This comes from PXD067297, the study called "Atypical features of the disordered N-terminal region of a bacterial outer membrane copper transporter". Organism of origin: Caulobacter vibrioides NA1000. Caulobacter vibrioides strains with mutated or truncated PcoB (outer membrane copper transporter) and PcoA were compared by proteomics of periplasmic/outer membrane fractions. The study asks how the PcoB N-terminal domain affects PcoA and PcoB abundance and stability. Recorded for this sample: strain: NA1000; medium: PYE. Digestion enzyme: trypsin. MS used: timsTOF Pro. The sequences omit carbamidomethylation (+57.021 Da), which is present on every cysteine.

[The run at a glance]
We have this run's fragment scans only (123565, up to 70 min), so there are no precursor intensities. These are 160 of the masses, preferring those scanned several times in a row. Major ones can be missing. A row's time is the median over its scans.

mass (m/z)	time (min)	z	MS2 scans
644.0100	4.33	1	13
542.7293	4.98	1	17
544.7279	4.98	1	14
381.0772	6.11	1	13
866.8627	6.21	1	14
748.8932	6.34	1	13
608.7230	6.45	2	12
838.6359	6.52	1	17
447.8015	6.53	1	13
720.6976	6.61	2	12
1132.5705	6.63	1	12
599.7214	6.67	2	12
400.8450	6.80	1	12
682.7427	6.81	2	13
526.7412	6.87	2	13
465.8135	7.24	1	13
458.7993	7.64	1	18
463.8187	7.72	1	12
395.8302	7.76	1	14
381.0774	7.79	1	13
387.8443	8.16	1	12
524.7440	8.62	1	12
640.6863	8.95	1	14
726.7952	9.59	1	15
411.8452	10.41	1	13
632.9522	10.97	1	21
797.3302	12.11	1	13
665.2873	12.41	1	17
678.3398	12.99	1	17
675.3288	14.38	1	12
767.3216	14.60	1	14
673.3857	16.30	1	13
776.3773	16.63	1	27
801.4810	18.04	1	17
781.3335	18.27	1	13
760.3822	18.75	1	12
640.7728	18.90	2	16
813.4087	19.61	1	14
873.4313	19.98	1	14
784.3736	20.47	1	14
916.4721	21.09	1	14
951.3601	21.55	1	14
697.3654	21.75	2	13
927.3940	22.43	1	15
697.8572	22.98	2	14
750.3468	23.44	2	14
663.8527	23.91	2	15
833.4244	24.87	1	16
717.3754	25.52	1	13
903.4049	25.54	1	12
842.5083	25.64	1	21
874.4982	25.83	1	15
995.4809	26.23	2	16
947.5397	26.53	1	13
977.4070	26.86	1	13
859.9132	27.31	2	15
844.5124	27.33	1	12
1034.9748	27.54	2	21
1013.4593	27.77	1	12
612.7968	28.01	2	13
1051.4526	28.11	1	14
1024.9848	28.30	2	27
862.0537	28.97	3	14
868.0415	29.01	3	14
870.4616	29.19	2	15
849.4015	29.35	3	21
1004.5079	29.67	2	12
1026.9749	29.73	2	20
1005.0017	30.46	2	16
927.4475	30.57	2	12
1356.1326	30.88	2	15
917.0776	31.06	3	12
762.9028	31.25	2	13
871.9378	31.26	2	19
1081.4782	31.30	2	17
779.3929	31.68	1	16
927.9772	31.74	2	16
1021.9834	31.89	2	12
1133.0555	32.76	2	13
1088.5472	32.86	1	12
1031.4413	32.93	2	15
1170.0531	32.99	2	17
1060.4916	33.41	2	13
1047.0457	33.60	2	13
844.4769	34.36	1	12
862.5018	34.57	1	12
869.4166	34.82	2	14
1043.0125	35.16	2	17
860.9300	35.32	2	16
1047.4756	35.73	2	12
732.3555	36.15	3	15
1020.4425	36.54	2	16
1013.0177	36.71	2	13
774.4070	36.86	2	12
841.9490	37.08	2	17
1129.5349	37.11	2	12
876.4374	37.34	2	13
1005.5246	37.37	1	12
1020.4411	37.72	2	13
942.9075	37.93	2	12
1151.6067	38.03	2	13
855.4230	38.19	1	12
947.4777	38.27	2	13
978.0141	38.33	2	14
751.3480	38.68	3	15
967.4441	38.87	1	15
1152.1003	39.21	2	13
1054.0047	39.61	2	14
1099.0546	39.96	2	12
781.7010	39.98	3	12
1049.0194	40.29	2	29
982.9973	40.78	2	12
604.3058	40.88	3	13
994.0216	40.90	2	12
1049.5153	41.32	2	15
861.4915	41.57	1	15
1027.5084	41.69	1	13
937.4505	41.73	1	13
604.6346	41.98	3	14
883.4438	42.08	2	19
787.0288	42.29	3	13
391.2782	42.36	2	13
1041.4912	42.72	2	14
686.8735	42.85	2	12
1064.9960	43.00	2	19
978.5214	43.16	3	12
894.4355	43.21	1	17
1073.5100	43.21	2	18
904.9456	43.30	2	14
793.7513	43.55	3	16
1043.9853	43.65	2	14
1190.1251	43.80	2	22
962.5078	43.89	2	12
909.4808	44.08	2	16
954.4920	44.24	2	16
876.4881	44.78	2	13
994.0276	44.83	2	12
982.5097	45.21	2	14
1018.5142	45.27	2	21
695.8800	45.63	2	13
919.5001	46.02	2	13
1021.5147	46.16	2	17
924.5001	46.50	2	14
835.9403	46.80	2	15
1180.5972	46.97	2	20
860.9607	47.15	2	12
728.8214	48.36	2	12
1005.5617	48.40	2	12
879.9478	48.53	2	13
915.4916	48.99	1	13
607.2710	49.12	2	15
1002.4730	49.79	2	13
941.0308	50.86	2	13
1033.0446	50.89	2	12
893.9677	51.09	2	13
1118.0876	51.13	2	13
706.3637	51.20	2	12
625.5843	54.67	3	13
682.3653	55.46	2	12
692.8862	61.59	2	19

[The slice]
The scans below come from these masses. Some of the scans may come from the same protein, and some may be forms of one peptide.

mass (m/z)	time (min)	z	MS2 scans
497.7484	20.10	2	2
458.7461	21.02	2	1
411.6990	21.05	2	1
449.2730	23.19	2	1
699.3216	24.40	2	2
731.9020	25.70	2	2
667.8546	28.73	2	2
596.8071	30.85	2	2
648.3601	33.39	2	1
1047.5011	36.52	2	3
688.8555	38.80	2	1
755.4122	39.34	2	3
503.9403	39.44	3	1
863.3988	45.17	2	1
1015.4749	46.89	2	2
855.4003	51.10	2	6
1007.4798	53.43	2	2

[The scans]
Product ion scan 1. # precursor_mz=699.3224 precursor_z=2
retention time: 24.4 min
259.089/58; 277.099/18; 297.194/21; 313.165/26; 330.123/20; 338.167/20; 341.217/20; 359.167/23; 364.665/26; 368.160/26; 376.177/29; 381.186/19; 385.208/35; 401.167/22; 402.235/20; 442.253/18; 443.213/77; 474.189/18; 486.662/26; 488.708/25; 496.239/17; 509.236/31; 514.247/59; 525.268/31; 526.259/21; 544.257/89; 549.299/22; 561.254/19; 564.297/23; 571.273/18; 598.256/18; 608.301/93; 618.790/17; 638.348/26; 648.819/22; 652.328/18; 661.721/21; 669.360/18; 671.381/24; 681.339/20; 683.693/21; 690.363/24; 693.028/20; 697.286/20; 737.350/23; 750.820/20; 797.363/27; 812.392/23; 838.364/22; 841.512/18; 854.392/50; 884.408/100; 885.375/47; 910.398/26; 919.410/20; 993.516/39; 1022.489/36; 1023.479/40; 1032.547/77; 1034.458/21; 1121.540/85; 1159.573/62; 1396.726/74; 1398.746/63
Assigned peaks:
884.408 → y9
544.257 → y5
1121.540 → b12
443.213 → b4
514.247 → b5
259.089 → y2-H2O
854.392 → b9
1022.489 → b11
509.236 → internal-PADGPA
376.177 → y3
797.363 → b8
401.167 → internal-AEEA
526.259 → y5-H2O
277.099 → y2
496.239 → b5-H2O
Match: LAEEAPADGPAVEE (0.85); else anything else (0.15)
Protein: Regulator of CtrA degradation RcdA (rcdA, A0A0H3CD07)

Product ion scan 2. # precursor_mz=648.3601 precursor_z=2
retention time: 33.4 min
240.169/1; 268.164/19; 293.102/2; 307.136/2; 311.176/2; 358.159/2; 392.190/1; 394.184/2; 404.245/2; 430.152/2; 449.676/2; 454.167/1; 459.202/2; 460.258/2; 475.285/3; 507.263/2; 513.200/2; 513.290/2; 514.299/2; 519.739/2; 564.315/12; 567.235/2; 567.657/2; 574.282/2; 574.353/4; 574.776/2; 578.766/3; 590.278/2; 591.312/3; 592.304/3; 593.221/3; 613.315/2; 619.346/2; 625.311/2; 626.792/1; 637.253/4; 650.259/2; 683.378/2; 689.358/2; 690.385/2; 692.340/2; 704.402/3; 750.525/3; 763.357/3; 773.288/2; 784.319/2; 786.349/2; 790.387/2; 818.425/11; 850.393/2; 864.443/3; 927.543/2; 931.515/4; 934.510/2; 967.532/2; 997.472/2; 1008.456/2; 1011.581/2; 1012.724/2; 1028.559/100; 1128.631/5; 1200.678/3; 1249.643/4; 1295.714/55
Assigned peaks:
1028.559 → y10
1295.714 → parent
268.164 → b3
564.315 → y11(2+)
818.425 → y8
574.353 → y6
931.515 → y9
475.285 → y5
358.159 → internal-IED
404.245 → y4
240.169 → a3
Match: PAVPIEDVAGTVK (0.99)
Protein: Aldo/keto reductase family protein (CCNA_03097, A0A0H3CCD3)

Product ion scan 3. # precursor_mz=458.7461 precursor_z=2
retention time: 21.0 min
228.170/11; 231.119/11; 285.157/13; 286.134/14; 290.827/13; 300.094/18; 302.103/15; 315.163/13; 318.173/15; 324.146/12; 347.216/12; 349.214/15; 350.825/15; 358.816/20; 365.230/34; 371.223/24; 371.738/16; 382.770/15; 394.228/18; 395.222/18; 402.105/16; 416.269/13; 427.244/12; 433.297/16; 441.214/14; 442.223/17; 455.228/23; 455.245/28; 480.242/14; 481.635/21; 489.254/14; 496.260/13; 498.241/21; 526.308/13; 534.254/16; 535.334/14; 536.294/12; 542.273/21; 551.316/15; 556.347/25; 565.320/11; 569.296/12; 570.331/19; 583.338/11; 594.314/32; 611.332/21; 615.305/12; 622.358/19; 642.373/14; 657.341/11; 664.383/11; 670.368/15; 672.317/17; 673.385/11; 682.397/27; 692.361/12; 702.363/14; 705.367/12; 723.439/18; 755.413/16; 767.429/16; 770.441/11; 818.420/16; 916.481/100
Assigned peaks: none
Match: no peptide assigned

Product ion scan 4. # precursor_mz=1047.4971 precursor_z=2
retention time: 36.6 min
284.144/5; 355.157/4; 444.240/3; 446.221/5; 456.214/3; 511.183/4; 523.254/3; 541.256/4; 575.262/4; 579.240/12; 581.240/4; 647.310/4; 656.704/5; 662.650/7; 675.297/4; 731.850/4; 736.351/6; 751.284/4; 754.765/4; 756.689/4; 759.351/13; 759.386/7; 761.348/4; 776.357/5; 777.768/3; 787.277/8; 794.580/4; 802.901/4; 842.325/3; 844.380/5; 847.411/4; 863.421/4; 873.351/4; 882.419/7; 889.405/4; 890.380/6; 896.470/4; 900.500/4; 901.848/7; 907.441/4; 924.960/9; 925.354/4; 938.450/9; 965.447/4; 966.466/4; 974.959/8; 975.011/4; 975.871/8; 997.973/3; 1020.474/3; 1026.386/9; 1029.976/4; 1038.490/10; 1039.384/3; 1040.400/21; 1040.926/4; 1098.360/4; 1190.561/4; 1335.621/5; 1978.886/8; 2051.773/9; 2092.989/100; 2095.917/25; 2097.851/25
Assigned peaks:
759.351 → y7
1038.490 → parent-H2O(2+)
938.450 → b18(2+)
890.380 → b9
1335.621 → b13
446.221 → y4
575.262 → y5
889.405 → y8-NH3
541.256 → b6-H2O
965.447 → b19-NH3(2+)
997.973 → y19(2+)
Match: VSDGISSEDIGKFPSENIAE (0.85); else anything else (0.15)
Protein: TonB-dependent receptor (CCNA_00573, A0A0H3C423)

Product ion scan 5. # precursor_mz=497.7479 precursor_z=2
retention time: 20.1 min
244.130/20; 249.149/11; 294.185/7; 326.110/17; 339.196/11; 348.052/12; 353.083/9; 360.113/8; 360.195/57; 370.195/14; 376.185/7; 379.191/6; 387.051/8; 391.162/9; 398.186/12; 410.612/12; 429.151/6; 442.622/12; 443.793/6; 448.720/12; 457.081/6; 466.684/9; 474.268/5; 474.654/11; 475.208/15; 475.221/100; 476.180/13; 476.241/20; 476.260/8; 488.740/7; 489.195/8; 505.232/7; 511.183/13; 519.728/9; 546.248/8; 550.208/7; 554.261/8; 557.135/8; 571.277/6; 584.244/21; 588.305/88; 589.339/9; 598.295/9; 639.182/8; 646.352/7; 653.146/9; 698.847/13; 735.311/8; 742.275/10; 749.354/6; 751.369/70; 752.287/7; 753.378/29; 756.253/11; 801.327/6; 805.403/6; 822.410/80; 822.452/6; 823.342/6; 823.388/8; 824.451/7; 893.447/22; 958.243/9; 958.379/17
Assigned peaks:
475.221 → y5
588.305 → y6
822.410 → y8
751.369 → y7
360.195 → y4
893.447 → y9
244.130 → b3
488.740 → parent-H2O(2+)
376.185 → y7(2+)
571.277 → y6-NH3
Match: TAAYLDGAGR (0.99)
Protein: Regulator of CtrA degradation RcdA (rcdA, A0A0H3CD07)

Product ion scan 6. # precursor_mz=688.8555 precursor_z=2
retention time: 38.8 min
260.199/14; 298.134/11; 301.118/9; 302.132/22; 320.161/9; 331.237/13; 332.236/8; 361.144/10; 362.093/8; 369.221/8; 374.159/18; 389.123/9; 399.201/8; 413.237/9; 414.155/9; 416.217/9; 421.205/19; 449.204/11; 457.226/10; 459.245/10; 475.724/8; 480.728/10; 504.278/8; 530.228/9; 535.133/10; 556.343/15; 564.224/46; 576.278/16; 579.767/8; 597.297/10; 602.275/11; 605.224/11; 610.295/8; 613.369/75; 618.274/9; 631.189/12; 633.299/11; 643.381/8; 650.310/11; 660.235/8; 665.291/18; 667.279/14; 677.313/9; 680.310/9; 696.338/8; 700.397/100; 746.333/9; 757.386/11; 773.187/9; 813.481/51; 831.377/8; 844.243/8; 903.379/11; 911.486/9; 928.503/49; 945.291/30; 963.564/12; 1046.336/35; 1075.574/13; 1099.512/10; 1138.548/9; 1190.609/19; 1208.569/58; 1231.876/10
Assigned peaks:
700.397 → y8
613.369 → y7
813.481 → y9
928.503 → y10
564.224 → b5
302.132 → b3
1190.609 → y12
421.205 → a4
556.343 → y6
260.199 → y2
331.237 → y3
1075.574 → y11
449.204 → b4
1099.512 → b12-H2O
746.333 → b7-H2O
677.313 → b6
911.486 → y10-NH3
Match: SVDFDLSGGPAALK (0.99)
Protein: DUF2239 domain-containing protein (CCNA_02103, A0A0H3C9I6)

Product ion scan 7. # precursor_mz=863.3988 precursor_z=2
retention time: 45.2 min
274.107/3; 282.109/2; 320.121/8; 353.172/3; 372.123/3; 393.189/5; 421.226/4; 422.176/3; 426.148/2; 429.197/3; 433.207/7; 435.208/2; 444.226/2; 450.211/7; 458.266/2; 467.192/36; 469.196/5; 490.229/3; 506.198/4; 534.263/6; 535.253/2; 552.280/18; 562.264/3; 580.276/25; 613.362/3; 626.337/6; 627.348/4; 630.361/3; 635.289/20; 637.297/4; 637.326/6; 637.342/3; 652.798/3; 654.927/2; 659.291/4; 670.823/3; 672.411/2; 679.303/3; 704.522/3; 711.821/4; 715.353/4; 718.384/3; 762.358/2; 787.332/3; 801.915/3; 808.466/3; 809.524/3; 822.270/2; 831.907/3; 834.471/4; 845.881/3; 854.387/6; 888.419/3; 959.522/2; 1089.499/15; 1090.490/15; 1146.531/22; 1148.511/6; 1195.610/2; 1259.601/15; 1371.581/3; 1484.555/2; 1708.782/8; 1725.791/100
Assigned peaks:
1725.791 → parent
467.192 → b4
580.276 → b5
1146.531 → y11
635.289 → y6
552.280 → a5
1259.601 → y12
1089.499 → y10
320.121 → internal-GFD
450.211 → y4
433.207 → internal-GFDI
1148.511 → b11
854.387 → parent-H2O(2+)
393.189 → y3
637.297 → b6
562.264 → b5-H2O
679.303 → y13-NH3(2+)
1195.610 → y12-CH4SO
Match: FGFDIGPEDLGQGM[Oxidation]AR (0.90)
Protein: Aldo/keto reductase family protein (CCNA_03097, A0A0H3CCD3)

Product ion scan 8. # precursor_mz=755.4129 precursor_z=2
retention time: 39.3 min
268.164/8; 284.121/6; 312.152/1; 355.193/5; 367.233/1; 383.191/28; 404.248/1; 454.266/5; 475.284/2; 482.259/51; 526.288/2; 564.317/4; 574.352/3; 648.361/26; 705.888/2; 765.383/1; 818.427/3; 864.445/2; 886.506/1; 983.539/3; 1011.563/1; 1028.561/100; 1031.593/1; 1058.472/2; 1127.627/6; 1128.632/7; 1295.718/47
Against scan 2, the neutral mass is about 214.11 Da heavier. Recurring here: scan 2's y4, y5, y6, y8, y10 and y11(2+). Moved by the same mass: that scan's b3 to 482.259 (b5 here).
Assigned peaks:
1028.561 → y10
482.259 → b5
1295.718 → y13
383.191 → b4
648.361 → y13(2+)
268.164 → internal-PAV
1128.632 → y11 isotope
284.121 → internal-DPA
1127.627 → y11
454.266 → a5
355.193 → a4
564.317 → y11(2+)
818.427 → y8
574.352 → y6
475.284 → y5
404.248 → y4
312.152 → b3
Match: VDPAVPIEDVAGTVK (0.99)
Protein: Aldo/keto reductase family protein (CCNA_03097, A0A0H3CCD3)

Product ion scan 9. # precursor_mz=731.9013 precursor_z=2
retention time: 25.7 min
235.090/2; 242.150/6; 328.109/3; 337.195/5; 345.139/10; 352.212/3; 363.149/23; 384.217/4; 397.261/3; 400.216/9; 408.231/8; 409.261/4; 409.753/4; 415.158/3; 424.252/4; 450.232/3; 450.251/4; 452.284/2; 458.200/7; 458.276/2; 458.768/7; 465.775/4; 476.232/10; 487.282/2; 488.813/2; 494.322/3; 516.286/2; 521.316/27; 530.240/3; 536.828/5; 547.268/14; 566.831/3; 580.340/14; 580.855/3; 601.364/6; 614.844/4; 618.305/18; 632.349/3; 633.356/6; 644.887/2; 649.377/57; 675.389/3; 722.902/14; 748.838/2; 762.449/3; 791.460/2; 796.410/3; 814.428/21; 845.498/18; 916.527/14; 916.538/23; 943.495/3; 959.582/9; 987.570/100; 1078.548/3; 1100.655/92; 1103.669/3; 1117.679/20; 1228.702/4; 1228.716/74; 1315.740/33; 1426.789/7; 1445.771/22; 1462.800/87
Assigned peaks:
987.570 → b10
1100.655 → b11
1462.800 → parent
1228.716 → b12
649.377 → b6
1315.740 → b13
521.316 → b5
916.538 → b9
363.149 → y3
814.428 → y8
845.498 → b8
618.305 → y6
722.902 → parent-H2O(2+)
580.340 → internal-PVAALQ
547.268 → y5
345.139 → y3-H2O
476.232 → y4
400.216 → internal-ALQS
408.231 → b4
458.768 → b9(2+)
242.150 → internal-IQ
337.195 → b3
450.251 → b9-NH3(2+)
796.410 → y8-H2O
632.349 → b6-NH3
530.240 → y5-NH3
452.284 → internal-PVAAL
235.090 → y2
Match: KAHAIQPVAALQSE (0.99)
Protein: Aldo/keto reductase family protein (CCNA_03097, A0A0H3CCD3)

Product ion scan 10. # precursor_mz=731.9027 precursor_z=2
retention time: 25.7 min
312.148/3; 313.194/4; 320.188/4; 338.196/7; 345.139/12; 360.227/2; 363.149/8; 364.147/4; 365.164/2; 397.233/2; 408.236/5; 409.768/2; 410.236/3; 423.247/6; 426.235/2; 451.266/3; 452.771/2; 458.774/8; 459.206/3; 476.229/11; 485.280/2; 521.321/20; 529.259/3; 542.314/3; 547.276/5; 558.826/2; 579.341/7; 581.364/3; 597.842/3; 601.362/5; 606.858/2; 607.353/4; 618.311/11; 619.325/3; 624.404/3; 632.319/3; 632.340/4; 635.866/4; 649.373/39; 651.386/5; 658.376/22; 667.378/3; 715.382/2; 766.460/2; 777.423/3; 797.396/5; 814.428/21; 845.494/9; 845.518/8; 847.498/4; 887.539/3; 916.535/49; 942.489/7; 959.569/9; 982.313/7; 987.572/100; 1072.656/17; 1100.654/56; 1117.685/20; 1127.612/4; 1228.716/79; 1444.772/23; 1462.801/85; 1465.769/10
The same precursor as scan 9 and at about the same time. Recurring here: that scan's b10, b11, b12, y3, y4, y5, y6 and y8.
Assigned peaks:
987.572 → b10
1462.801 → parent
1228.716 → b12
1100.654 → b11
916.535 → b9
649.373 → b6
658.376 → b13(2+)
814.428 → y8
521.321 → b5
1072.656 → a11
345.139 → y3-H2O
618.311 → y6
476.229 → y4
845.494 → b8
363.149 → y3
458.774 → b9(2+)
942.489 → y9
423.247 → b8(2+)
797.396 → y8-NH3
408.236 → b4
547.276 → y5
632.340 → y12(2+)
410.236 → internal-AIQP
459.206 → y4-NH3
529.259 → y5-H2O
542.314 → b11-NH3(2+)
485.280 → b10-H2O(2+)
Match: KAHAIQPVAALQSE (0.99)
Protein: Aldo/keto reductase family protein (CCNA_03097, A0A0H3CCD3)

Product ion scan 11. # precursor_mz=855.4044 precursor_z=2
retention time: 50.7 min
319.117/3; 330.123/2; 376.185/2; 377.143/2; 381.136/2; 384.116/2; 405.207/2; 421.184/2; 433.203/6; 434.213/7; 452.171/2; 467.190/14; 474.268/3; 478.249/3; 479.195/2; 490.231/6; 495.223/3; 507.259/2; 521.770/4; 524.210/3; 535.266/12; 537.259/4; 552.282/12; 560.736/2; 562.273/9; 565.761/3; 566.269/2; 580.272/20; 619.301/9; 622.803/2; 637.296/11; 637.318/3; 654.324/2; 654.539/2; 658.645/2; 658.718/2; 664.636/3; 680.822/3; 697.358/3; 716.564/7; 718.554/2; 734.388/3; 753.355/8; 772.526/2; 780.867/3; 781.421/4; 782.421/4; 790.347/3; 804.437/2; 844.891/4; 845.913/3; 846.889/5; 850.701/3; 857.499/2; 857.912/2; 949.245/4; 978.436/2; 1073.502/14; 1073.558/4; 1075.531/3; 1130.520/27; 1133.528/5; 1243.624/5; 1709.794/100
Against scan 7, this peptide measures about 15.99 Da lighter. The peaks in common include scan 7's b4, b5 and b6. Shifted by that mass: scan 7's y4 to 434.213, y6 to 619.301, y10 to 1073.502, y11 to 1130.520, y12 to 1243.624.
Assigned peaks:
1709.794 → parent
1130.520 → y11
580.272 → b5
467.190 → b4
1073.502 → y10
552.282 → a5
637.296 → b6
562.273 → y5
619.301 → y6
753.355 → y14(2+)
434.213 → y4
1243.624 → y12
846.889 → parent-NH3(2+)
537.259 → y10(2+)
565.761 → y11(2+)
978.436 → b9
376.185 → internal-FDI
Match: FGFDIGPEDLGQGMAR (0.99)
Protein: Aldo/keto reductase family protein (CCNA_03097, A0A0H3CCD3)

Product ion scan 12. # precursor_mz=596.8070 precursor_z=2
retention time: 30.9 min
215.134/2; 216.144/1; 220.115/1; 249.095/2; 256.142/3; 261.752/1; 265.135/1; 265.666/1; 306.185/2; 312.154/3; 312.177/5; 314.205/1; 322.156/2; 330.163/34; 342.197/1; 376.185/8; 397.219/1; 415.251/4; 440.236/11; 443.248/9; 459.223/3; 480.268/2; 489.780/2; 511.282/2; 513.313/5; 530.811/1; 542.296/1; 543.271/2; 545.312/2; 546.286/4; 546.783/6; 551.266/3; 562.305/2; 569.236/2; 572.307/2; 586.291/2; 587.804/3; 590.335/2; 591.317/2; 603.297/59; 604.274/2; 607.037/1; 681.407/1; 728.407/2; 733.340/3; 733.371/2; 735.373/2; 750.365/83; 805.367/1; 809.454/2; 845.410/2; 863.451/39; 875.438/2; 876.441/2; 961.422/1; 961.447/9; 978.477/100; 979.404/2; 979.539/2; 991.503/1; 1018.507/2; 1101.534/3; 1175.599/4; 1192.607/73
Assigned peaks:
978.477 → y7
750.365 → y5
1192.607 → parent
603.297 → y4
863.451 → y6
330.163 → b3
440.236 → y3
961.447 → y7-NH3
443.248 → b4
376.185 → internal-DLF
312.177 → y2
546.286 → y8(2+)
415.251 → a4
312.154 → b3-H2O
587.804 → parent-H2O(2+)
733.340 → y5-NH3
735.373 → b6-H2O
572.307 → b5-H2O
Match: TIDLFYQHR (0.99)
Protein: Aldo/keto reductase family protein (CCNA_03097, A0A0H3CCD3)

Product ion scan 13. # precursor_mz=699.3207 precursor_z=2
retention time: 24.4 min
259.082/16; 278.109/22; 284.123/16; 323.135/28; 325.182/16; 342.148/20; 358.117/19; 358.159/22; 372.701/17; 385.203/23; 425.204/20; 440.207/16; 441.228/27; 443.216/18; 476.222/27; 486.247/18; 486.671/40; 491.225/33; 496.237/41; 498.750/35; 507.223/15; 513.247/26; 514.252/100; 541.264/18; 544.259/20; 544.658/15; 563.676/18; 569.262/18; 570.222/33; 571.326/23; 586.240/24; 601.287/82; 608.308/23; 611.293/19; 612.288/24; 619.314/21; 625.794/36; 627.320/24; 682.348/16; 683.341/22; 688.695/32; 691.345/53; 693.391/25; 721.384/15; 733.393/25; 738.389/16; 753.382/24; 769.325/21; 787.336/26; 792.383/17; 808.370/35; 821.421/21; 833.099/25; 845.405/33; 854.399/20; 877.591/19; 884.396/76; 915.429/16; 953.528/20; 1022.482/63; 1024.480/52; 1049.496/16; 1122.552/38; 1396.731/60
The same precursor as scan 1 and at about the same time. The peaks in common include that scan's b4, b5, b9, b11, y5 and y9.
Assigned peaks:
514.252 → b5
601.287 → y6
884.396 → y9
1022.482 → b11
496.237 → b5-H2O
787.336 → y8
358.159 → y3-H2O
769.325 → y8-H2O
854.399 → b9
425.204 → b4-H2O
544.259 → y5
611.293 → b6
443.216 → b4
682.348 → b7
284.123 → internal-PAD
Match: LAEEAPADGPAVEE (0.99)
Protein: Regulator of CtrA degradation RcdA (rcdA, A0A0H3CD07)

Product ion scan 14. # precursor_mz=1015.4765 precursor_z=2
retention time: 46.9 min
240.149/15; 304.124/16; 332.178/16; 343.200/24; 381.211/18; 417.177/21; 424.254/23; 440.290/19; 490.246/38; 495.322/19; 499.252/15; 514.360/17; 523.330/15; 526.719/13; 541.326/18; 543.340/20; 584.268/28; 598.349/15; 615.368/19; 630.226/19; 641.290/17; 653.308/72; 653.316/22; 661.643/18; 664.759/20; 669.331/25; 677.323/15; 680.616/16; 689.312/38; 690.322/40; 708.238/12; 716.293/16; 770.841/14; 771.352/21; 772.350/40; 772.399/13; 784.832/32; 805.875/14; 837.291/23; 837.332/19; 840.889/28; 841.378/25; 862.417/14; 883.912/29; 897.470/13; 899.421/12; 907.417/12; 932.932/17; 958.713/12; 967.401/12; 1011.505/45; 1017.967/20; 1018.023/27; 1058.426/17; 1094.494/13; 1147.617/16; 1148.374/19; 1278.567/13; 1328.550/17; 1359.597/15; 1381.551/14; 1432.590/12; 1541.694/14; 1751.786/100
Assigned peaks:
1751.786 → b18-H2O
490.246 → y5
653.316 → y6
541.326 → b6
332.178 → y3
523.330 → b6-H2O
598.349 → b7
1359.597 → b14-H2O
862.417 → y8-H2O
1278.567 → b13
1432.590 → y13
Match: VSAIGLGCM[Oxidation]GMGQVYGTALE (0.45); else VSAIGLGCMGM[Oxidation]GQVYGTALE (0.40); else anything else (0.15)
Protein: Aldo/keto reductase family protein (CCNA_03097, A0A0H3CCD3)

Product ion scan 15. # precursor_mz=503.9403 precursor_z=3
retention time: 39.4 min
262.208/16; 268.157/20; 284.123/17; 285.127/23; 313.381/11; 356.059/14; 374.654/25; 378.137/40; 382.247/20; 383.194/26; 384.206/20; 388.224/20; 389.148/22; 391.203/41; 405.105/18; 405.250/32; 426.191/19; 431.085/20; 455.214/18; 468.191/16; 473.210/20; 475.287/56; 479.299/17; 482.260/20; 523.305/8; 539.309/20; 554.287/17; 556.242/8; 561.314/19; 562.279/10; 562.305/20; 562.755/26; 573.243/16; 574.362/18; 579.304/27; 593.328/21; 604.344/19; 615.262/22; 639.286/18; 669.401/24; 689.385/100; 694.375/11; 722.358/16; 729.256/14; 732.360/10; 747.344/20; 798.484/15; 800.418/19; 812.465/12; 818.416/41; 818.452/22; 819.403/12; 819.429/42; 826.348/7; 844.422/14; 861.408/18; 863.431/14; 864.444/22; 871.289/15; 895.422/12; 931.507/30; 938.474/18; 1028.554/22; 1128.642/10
The same neutral mass as scan 8, in a different charge state and at about the same time. The peaks in common include that scan's b4, b5, y5, y6, y8 and y10.
Assigned peaks:
689.385 → y7
475.287 → y5
818.416 → y8
931.507 → y9
579.304 → b6
383.194 → b4
1028.554 → y10
482.260 → b5
561.314 → b6-H2O
800.418 → y8-H2O
574.362 → y6
455.214 → internal-PIED
284.123 → internal-DPA
Match: VDPAVPIEDVAGTVK (0.99)
Protein: Aldo/keto reductase family protein (CCNA_03097, A0A0H3CCD3)

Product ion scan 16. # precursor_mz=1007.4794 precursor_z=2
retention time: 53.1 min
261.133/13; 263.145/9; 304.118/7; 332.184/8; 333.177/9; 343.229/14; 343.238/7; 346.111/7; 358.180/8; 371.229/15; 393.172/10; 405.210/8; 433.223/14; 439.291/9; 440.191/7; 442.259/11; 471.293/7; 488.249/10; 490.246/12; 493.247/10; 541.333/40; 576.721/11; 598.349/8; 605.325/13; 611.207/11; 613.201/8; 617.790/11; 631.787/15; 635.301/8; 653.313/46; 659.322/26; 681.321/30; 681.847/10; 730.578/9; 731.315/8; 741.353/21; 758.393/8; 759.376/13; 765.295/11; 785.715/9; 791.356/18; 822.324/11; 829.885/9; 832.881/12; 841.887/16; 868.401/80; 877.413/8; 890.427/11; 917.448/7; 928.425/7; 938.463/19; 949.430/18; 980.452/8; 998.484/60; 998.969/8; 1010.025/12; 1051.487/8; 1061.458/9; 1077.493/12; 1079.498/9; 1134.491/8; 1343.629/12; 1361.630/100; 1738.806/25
Assigned peaks:
1361.630 → b14
998.484 → parent-H2O(2+)
653.313 → y6
541.333 → b6
1738.806 → y17-H2O
371.229 → b4
433.223 → y4
490.246 → y5
1077.493 → b11
1343.629 → b14-H2O
1051.487 → y10-NH3
598.349 → b7
758.393 → b8
332.184 → y3
635.301 → y6-H2O
1134.491 → b12
998.969 → parent-NH3(2+)
928.425 → b10-H2O
Match: VSAIGLGCMGMGQVYGTALE (0.99)
Protein: Aldo/keto reductase family protein (CCNA_03097, A0A0H3CCD3)

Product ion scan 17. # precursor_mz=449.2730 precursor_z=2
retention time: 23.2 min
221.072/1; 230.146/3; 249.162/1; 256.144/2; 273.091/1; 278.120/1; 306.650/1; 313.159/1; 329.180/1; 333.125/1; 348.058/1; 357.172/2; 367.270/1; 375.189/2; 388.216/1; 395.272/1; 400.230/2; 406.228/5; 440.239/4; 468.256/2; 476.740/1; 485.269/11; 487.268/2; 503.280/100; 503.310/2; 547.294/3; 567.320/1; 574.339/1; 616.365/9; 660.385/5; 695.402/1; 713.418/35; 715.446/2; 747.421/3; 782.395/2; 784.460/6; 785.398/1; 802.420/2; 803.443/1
Assigned peaks:
503.280 → y5
713.418 → y7
485.269 → y5-H2O
616.365 → y6
784.460 → y8
406.228 → y4
230.146 → y2-H2O
388.216 → y4-H2O
695.402 → y7-H2O
Match: IAPIPGTTK (0.99)
Protein: Aldo/keto reductase family protein (CCNA_03097, A0A0H3CCD3)

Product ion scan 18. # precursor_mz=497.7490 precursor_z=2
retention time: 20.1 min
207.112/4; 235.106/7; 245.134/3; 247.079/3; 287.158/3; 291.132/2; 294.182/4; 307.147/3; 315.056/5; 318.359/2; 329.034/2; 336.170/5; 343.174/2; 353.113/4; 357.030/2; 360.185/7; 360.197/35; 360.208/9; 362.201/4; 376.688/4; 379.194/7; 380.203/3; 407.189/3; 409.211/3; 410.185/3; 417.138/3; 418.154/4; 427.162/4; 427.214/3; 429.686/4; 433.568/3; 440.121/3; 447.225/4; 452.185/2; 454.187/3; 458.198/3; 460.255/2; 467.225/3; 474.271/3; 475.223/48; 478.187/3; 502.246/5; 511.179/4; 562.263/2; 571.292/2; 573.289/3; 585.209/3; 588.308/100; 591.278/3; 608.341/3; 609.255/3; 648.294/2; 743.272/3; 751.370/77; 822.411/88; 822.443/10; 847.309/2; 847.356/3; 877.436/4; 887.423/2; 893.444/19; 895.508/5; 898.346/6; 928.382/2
Same precursor as scan 5 and at about the same time. Recurring here: scan 5's y4, y5, y6, y7, y8 and y9.
Assigned peaks:
588.308 → y6
822.411 → y8
751.370 → y7
475.223 → y5
360.197 → y4
893.444 → y9
235.106 → internal-AY
379.194 → a4
207.112 → internal-AY-CO
447.225 → y9(2+)
458.198 → y5-NH3
407.189 → b4
343.174 → y4-NH3
Match: TAAYLDGAGR (0.99)
Protein: Regulator of CtrA degradation RcdA (rcdA, A0A0H3CD07)

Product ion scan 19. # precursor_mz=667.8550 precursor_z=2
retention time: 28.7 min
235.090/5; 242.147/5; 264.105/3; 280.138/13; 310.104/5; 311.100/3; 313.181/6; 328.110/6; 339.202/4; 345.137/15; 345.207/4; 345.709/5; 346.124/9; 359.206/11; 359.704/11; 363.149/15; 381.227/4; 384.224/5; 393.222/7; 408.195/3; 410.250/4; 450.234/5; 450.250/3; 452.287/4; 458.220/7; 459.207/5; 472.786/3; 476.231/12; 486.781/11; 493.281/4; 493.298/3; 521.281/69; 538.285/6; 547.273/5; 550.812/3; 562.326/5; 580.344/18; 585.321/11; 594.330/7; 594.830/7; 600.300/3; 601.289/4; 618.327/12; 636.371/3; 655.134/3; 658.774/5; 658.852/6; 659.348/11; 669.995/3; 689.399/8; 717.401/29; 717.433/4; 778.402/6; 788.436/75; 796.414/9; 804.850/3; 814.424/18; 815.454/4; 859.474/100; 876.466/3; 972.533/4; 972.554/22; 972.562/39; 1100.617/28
Compared with scan 9, the neutral mass is about 128.09 Da lighter. Recurring here: scan 9's y2, y3, y4, y5 and y8. Moved by the same mass: scan 9's b4 to 280.138 (b3 here), b5 to 393.222 (b4 here), b6 to 521.281 (b5 here), b8 to 717.401 (b7 here), b9 to 788.436 (b8 here).
Assigned peaks:
859.474 → b9
788.436 → b8
521.281 → b5
972.562 → b10
717.401 → b7
1100.617 → b11
814.424 → y8
580.344 → internal-PVAALQ
345.137 → y3-H2O
363.149 → y3
280.138 → b3
618.327 → b6
476.231 → y4
486.781 → b10(2+)
585.321 → b12-H2O(2+)
659.348 → parent-NH3(2+)
359.206 → b7(2+)
796.414 → y8-H2O
346.124 → y3-NH3
594.830 → b12(2+) isotope
393.222 → b4
458.220 → y4-H2O
594.330 → b12(2+)
658.852 → parent-H2O(2+)
235.090 → y2
547.273 → y5
384.224 → internal-AALQ
242.147 → internal-IQ
459.207 → y4-NH3
601.289 → y6-NH3
339.202 → internal-IQP
493.281 → a5
452.287 → internal-PVAAL
550.812 → b11(2+)
600.300 → y6-H2O
Match: AHAIQPVAALQSE (0.99)
Protein: Aldo/keto reductase family protein (CCNA_03097, A0A0H3CCD3)

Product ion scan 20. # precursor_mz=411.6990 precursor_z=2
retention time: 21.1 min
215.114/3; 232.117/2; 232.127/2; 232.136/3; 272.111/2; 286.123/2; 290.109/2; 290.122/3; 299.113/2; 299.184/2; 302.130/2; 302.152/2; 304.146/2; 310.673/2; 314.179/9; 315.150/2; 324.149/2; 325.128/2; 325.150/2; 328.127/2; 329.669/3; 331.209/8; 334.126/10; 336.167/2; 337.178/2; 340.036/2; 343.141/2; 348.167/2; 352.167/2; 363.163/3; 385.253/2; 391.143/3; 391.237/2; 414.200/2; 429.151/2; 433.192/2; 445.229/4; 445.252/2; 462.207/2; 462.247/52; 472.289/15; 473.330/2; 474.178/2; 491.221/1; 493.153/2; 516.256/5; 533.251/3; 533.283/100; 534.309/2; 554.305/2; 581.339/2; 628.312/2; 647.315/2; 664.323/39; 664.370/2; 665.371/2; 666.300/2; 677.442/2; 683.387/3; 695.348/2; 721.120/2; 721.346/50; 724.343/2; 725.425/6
Assigned peaks:
533.283 → y5
462.247 → y4
721.346 → y7
664.323 → y6
334.126 → internal-MAM
314.179 → y3-NH3
331.209 → y3
516.256 → y5-NH3
391.143 → internal-GMAM
232.136 → y2
215.114 → y2-NH3
302.152 → internal-AMV
324.149 → y6-NH3(2+)
433.192 → internal-MAMV
343.141 → b4-H2O
474.178 → b5-H2O
Match: TGMAMVGR (0.99)
Protein: Aldo/keto reductase family protein (CCNA_03097, A0A0H3CCD3)

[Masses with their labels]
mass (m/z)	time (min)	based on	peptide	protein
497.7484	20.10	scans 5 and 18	TAAYLDGAGR	rcdA
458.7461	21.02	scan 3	no label	-
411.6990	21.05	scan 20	TGMAMVGR	Aldo/keto reductase family protein (A0A0H3CCD3)
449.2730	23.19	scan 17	IAPIPGTTK	Aldo/keto reductase family protein (A0A0H3CCD3)
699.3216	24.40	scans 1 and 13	LAEEAPADGPAVEE	rcdA
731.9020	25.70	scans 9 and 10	KAHAIQPVAALQSE	Aldo/keto reductase family protein (A0A0H3CCD3)
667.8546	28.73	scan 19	AHAIQPVAALQSE	Aldo/keto reductase family protein (A0A0H3CCD3)
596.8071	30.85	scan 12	TIDLFYQHR	Aldo/keto reductase family protein (A0A0H3CCD3)
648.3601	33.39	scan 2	PAVPIEDVAGTVK	Aldo/keto reductase family protein (A0A0H3CCD3)
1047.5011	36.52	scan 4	VSDGISSEDIGKFPSENIAE	TonB-dependent receptor (A0A0H3C423)
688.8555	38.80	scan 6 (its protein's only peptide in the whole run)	SVDFDLSGGPAALK	DUF2239 domain-containing protein (A0A0H3C9I6) (rests on one peptide)
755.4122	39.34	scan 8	VDPAVPIEDVAGTVK	Aldo/keto reductase family protein (A0A0H3CCD3)
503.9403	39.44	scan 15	VDPAVPIEDVAGTVK	Aldo/keto reductase family protein (A0A0H3CCD3)
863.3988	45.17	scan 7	FGFDIGPEDLGQGM[Oxidation]AR	Aldo/keto reductase family protein (A0A0H3CCD3)
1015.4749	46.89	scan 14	VSAIGLGCM[Oxidation]GMGQVYGTALE (site uncertain)	Aldo/keto reductase family protein (A0A0H3CCD3)
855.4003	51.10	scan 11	FGFDIGPEDLGQGMAR	Aldo/keto reductase family protein (A0A0H3CCD3)
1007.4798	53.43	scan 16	VSAIGLGCMGMGQVYGTALE	Aldo/keto reductase family protein (A0A0H3CCD3)

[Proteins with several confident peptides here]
- Scans 1, 5, 13 and 18: 2 peptides of Regulator of CtrA degradation RcdA (rcdA, A0A0H3CD07). These scans cover residues 40-49 and 104-117 of its 169 residues.
- Scans 2, 7, 8, 9, 10, 11, 12, 14, 15, 16, 17, 19 and 20: 9 peptides of Aldo/keto reductase family protein (CCNA_03097, A0A0H3CCD3). These scans cover residues 12-31, 82-97, 123-146, 169-182, 278-286 and 326-333 of its 333 residues.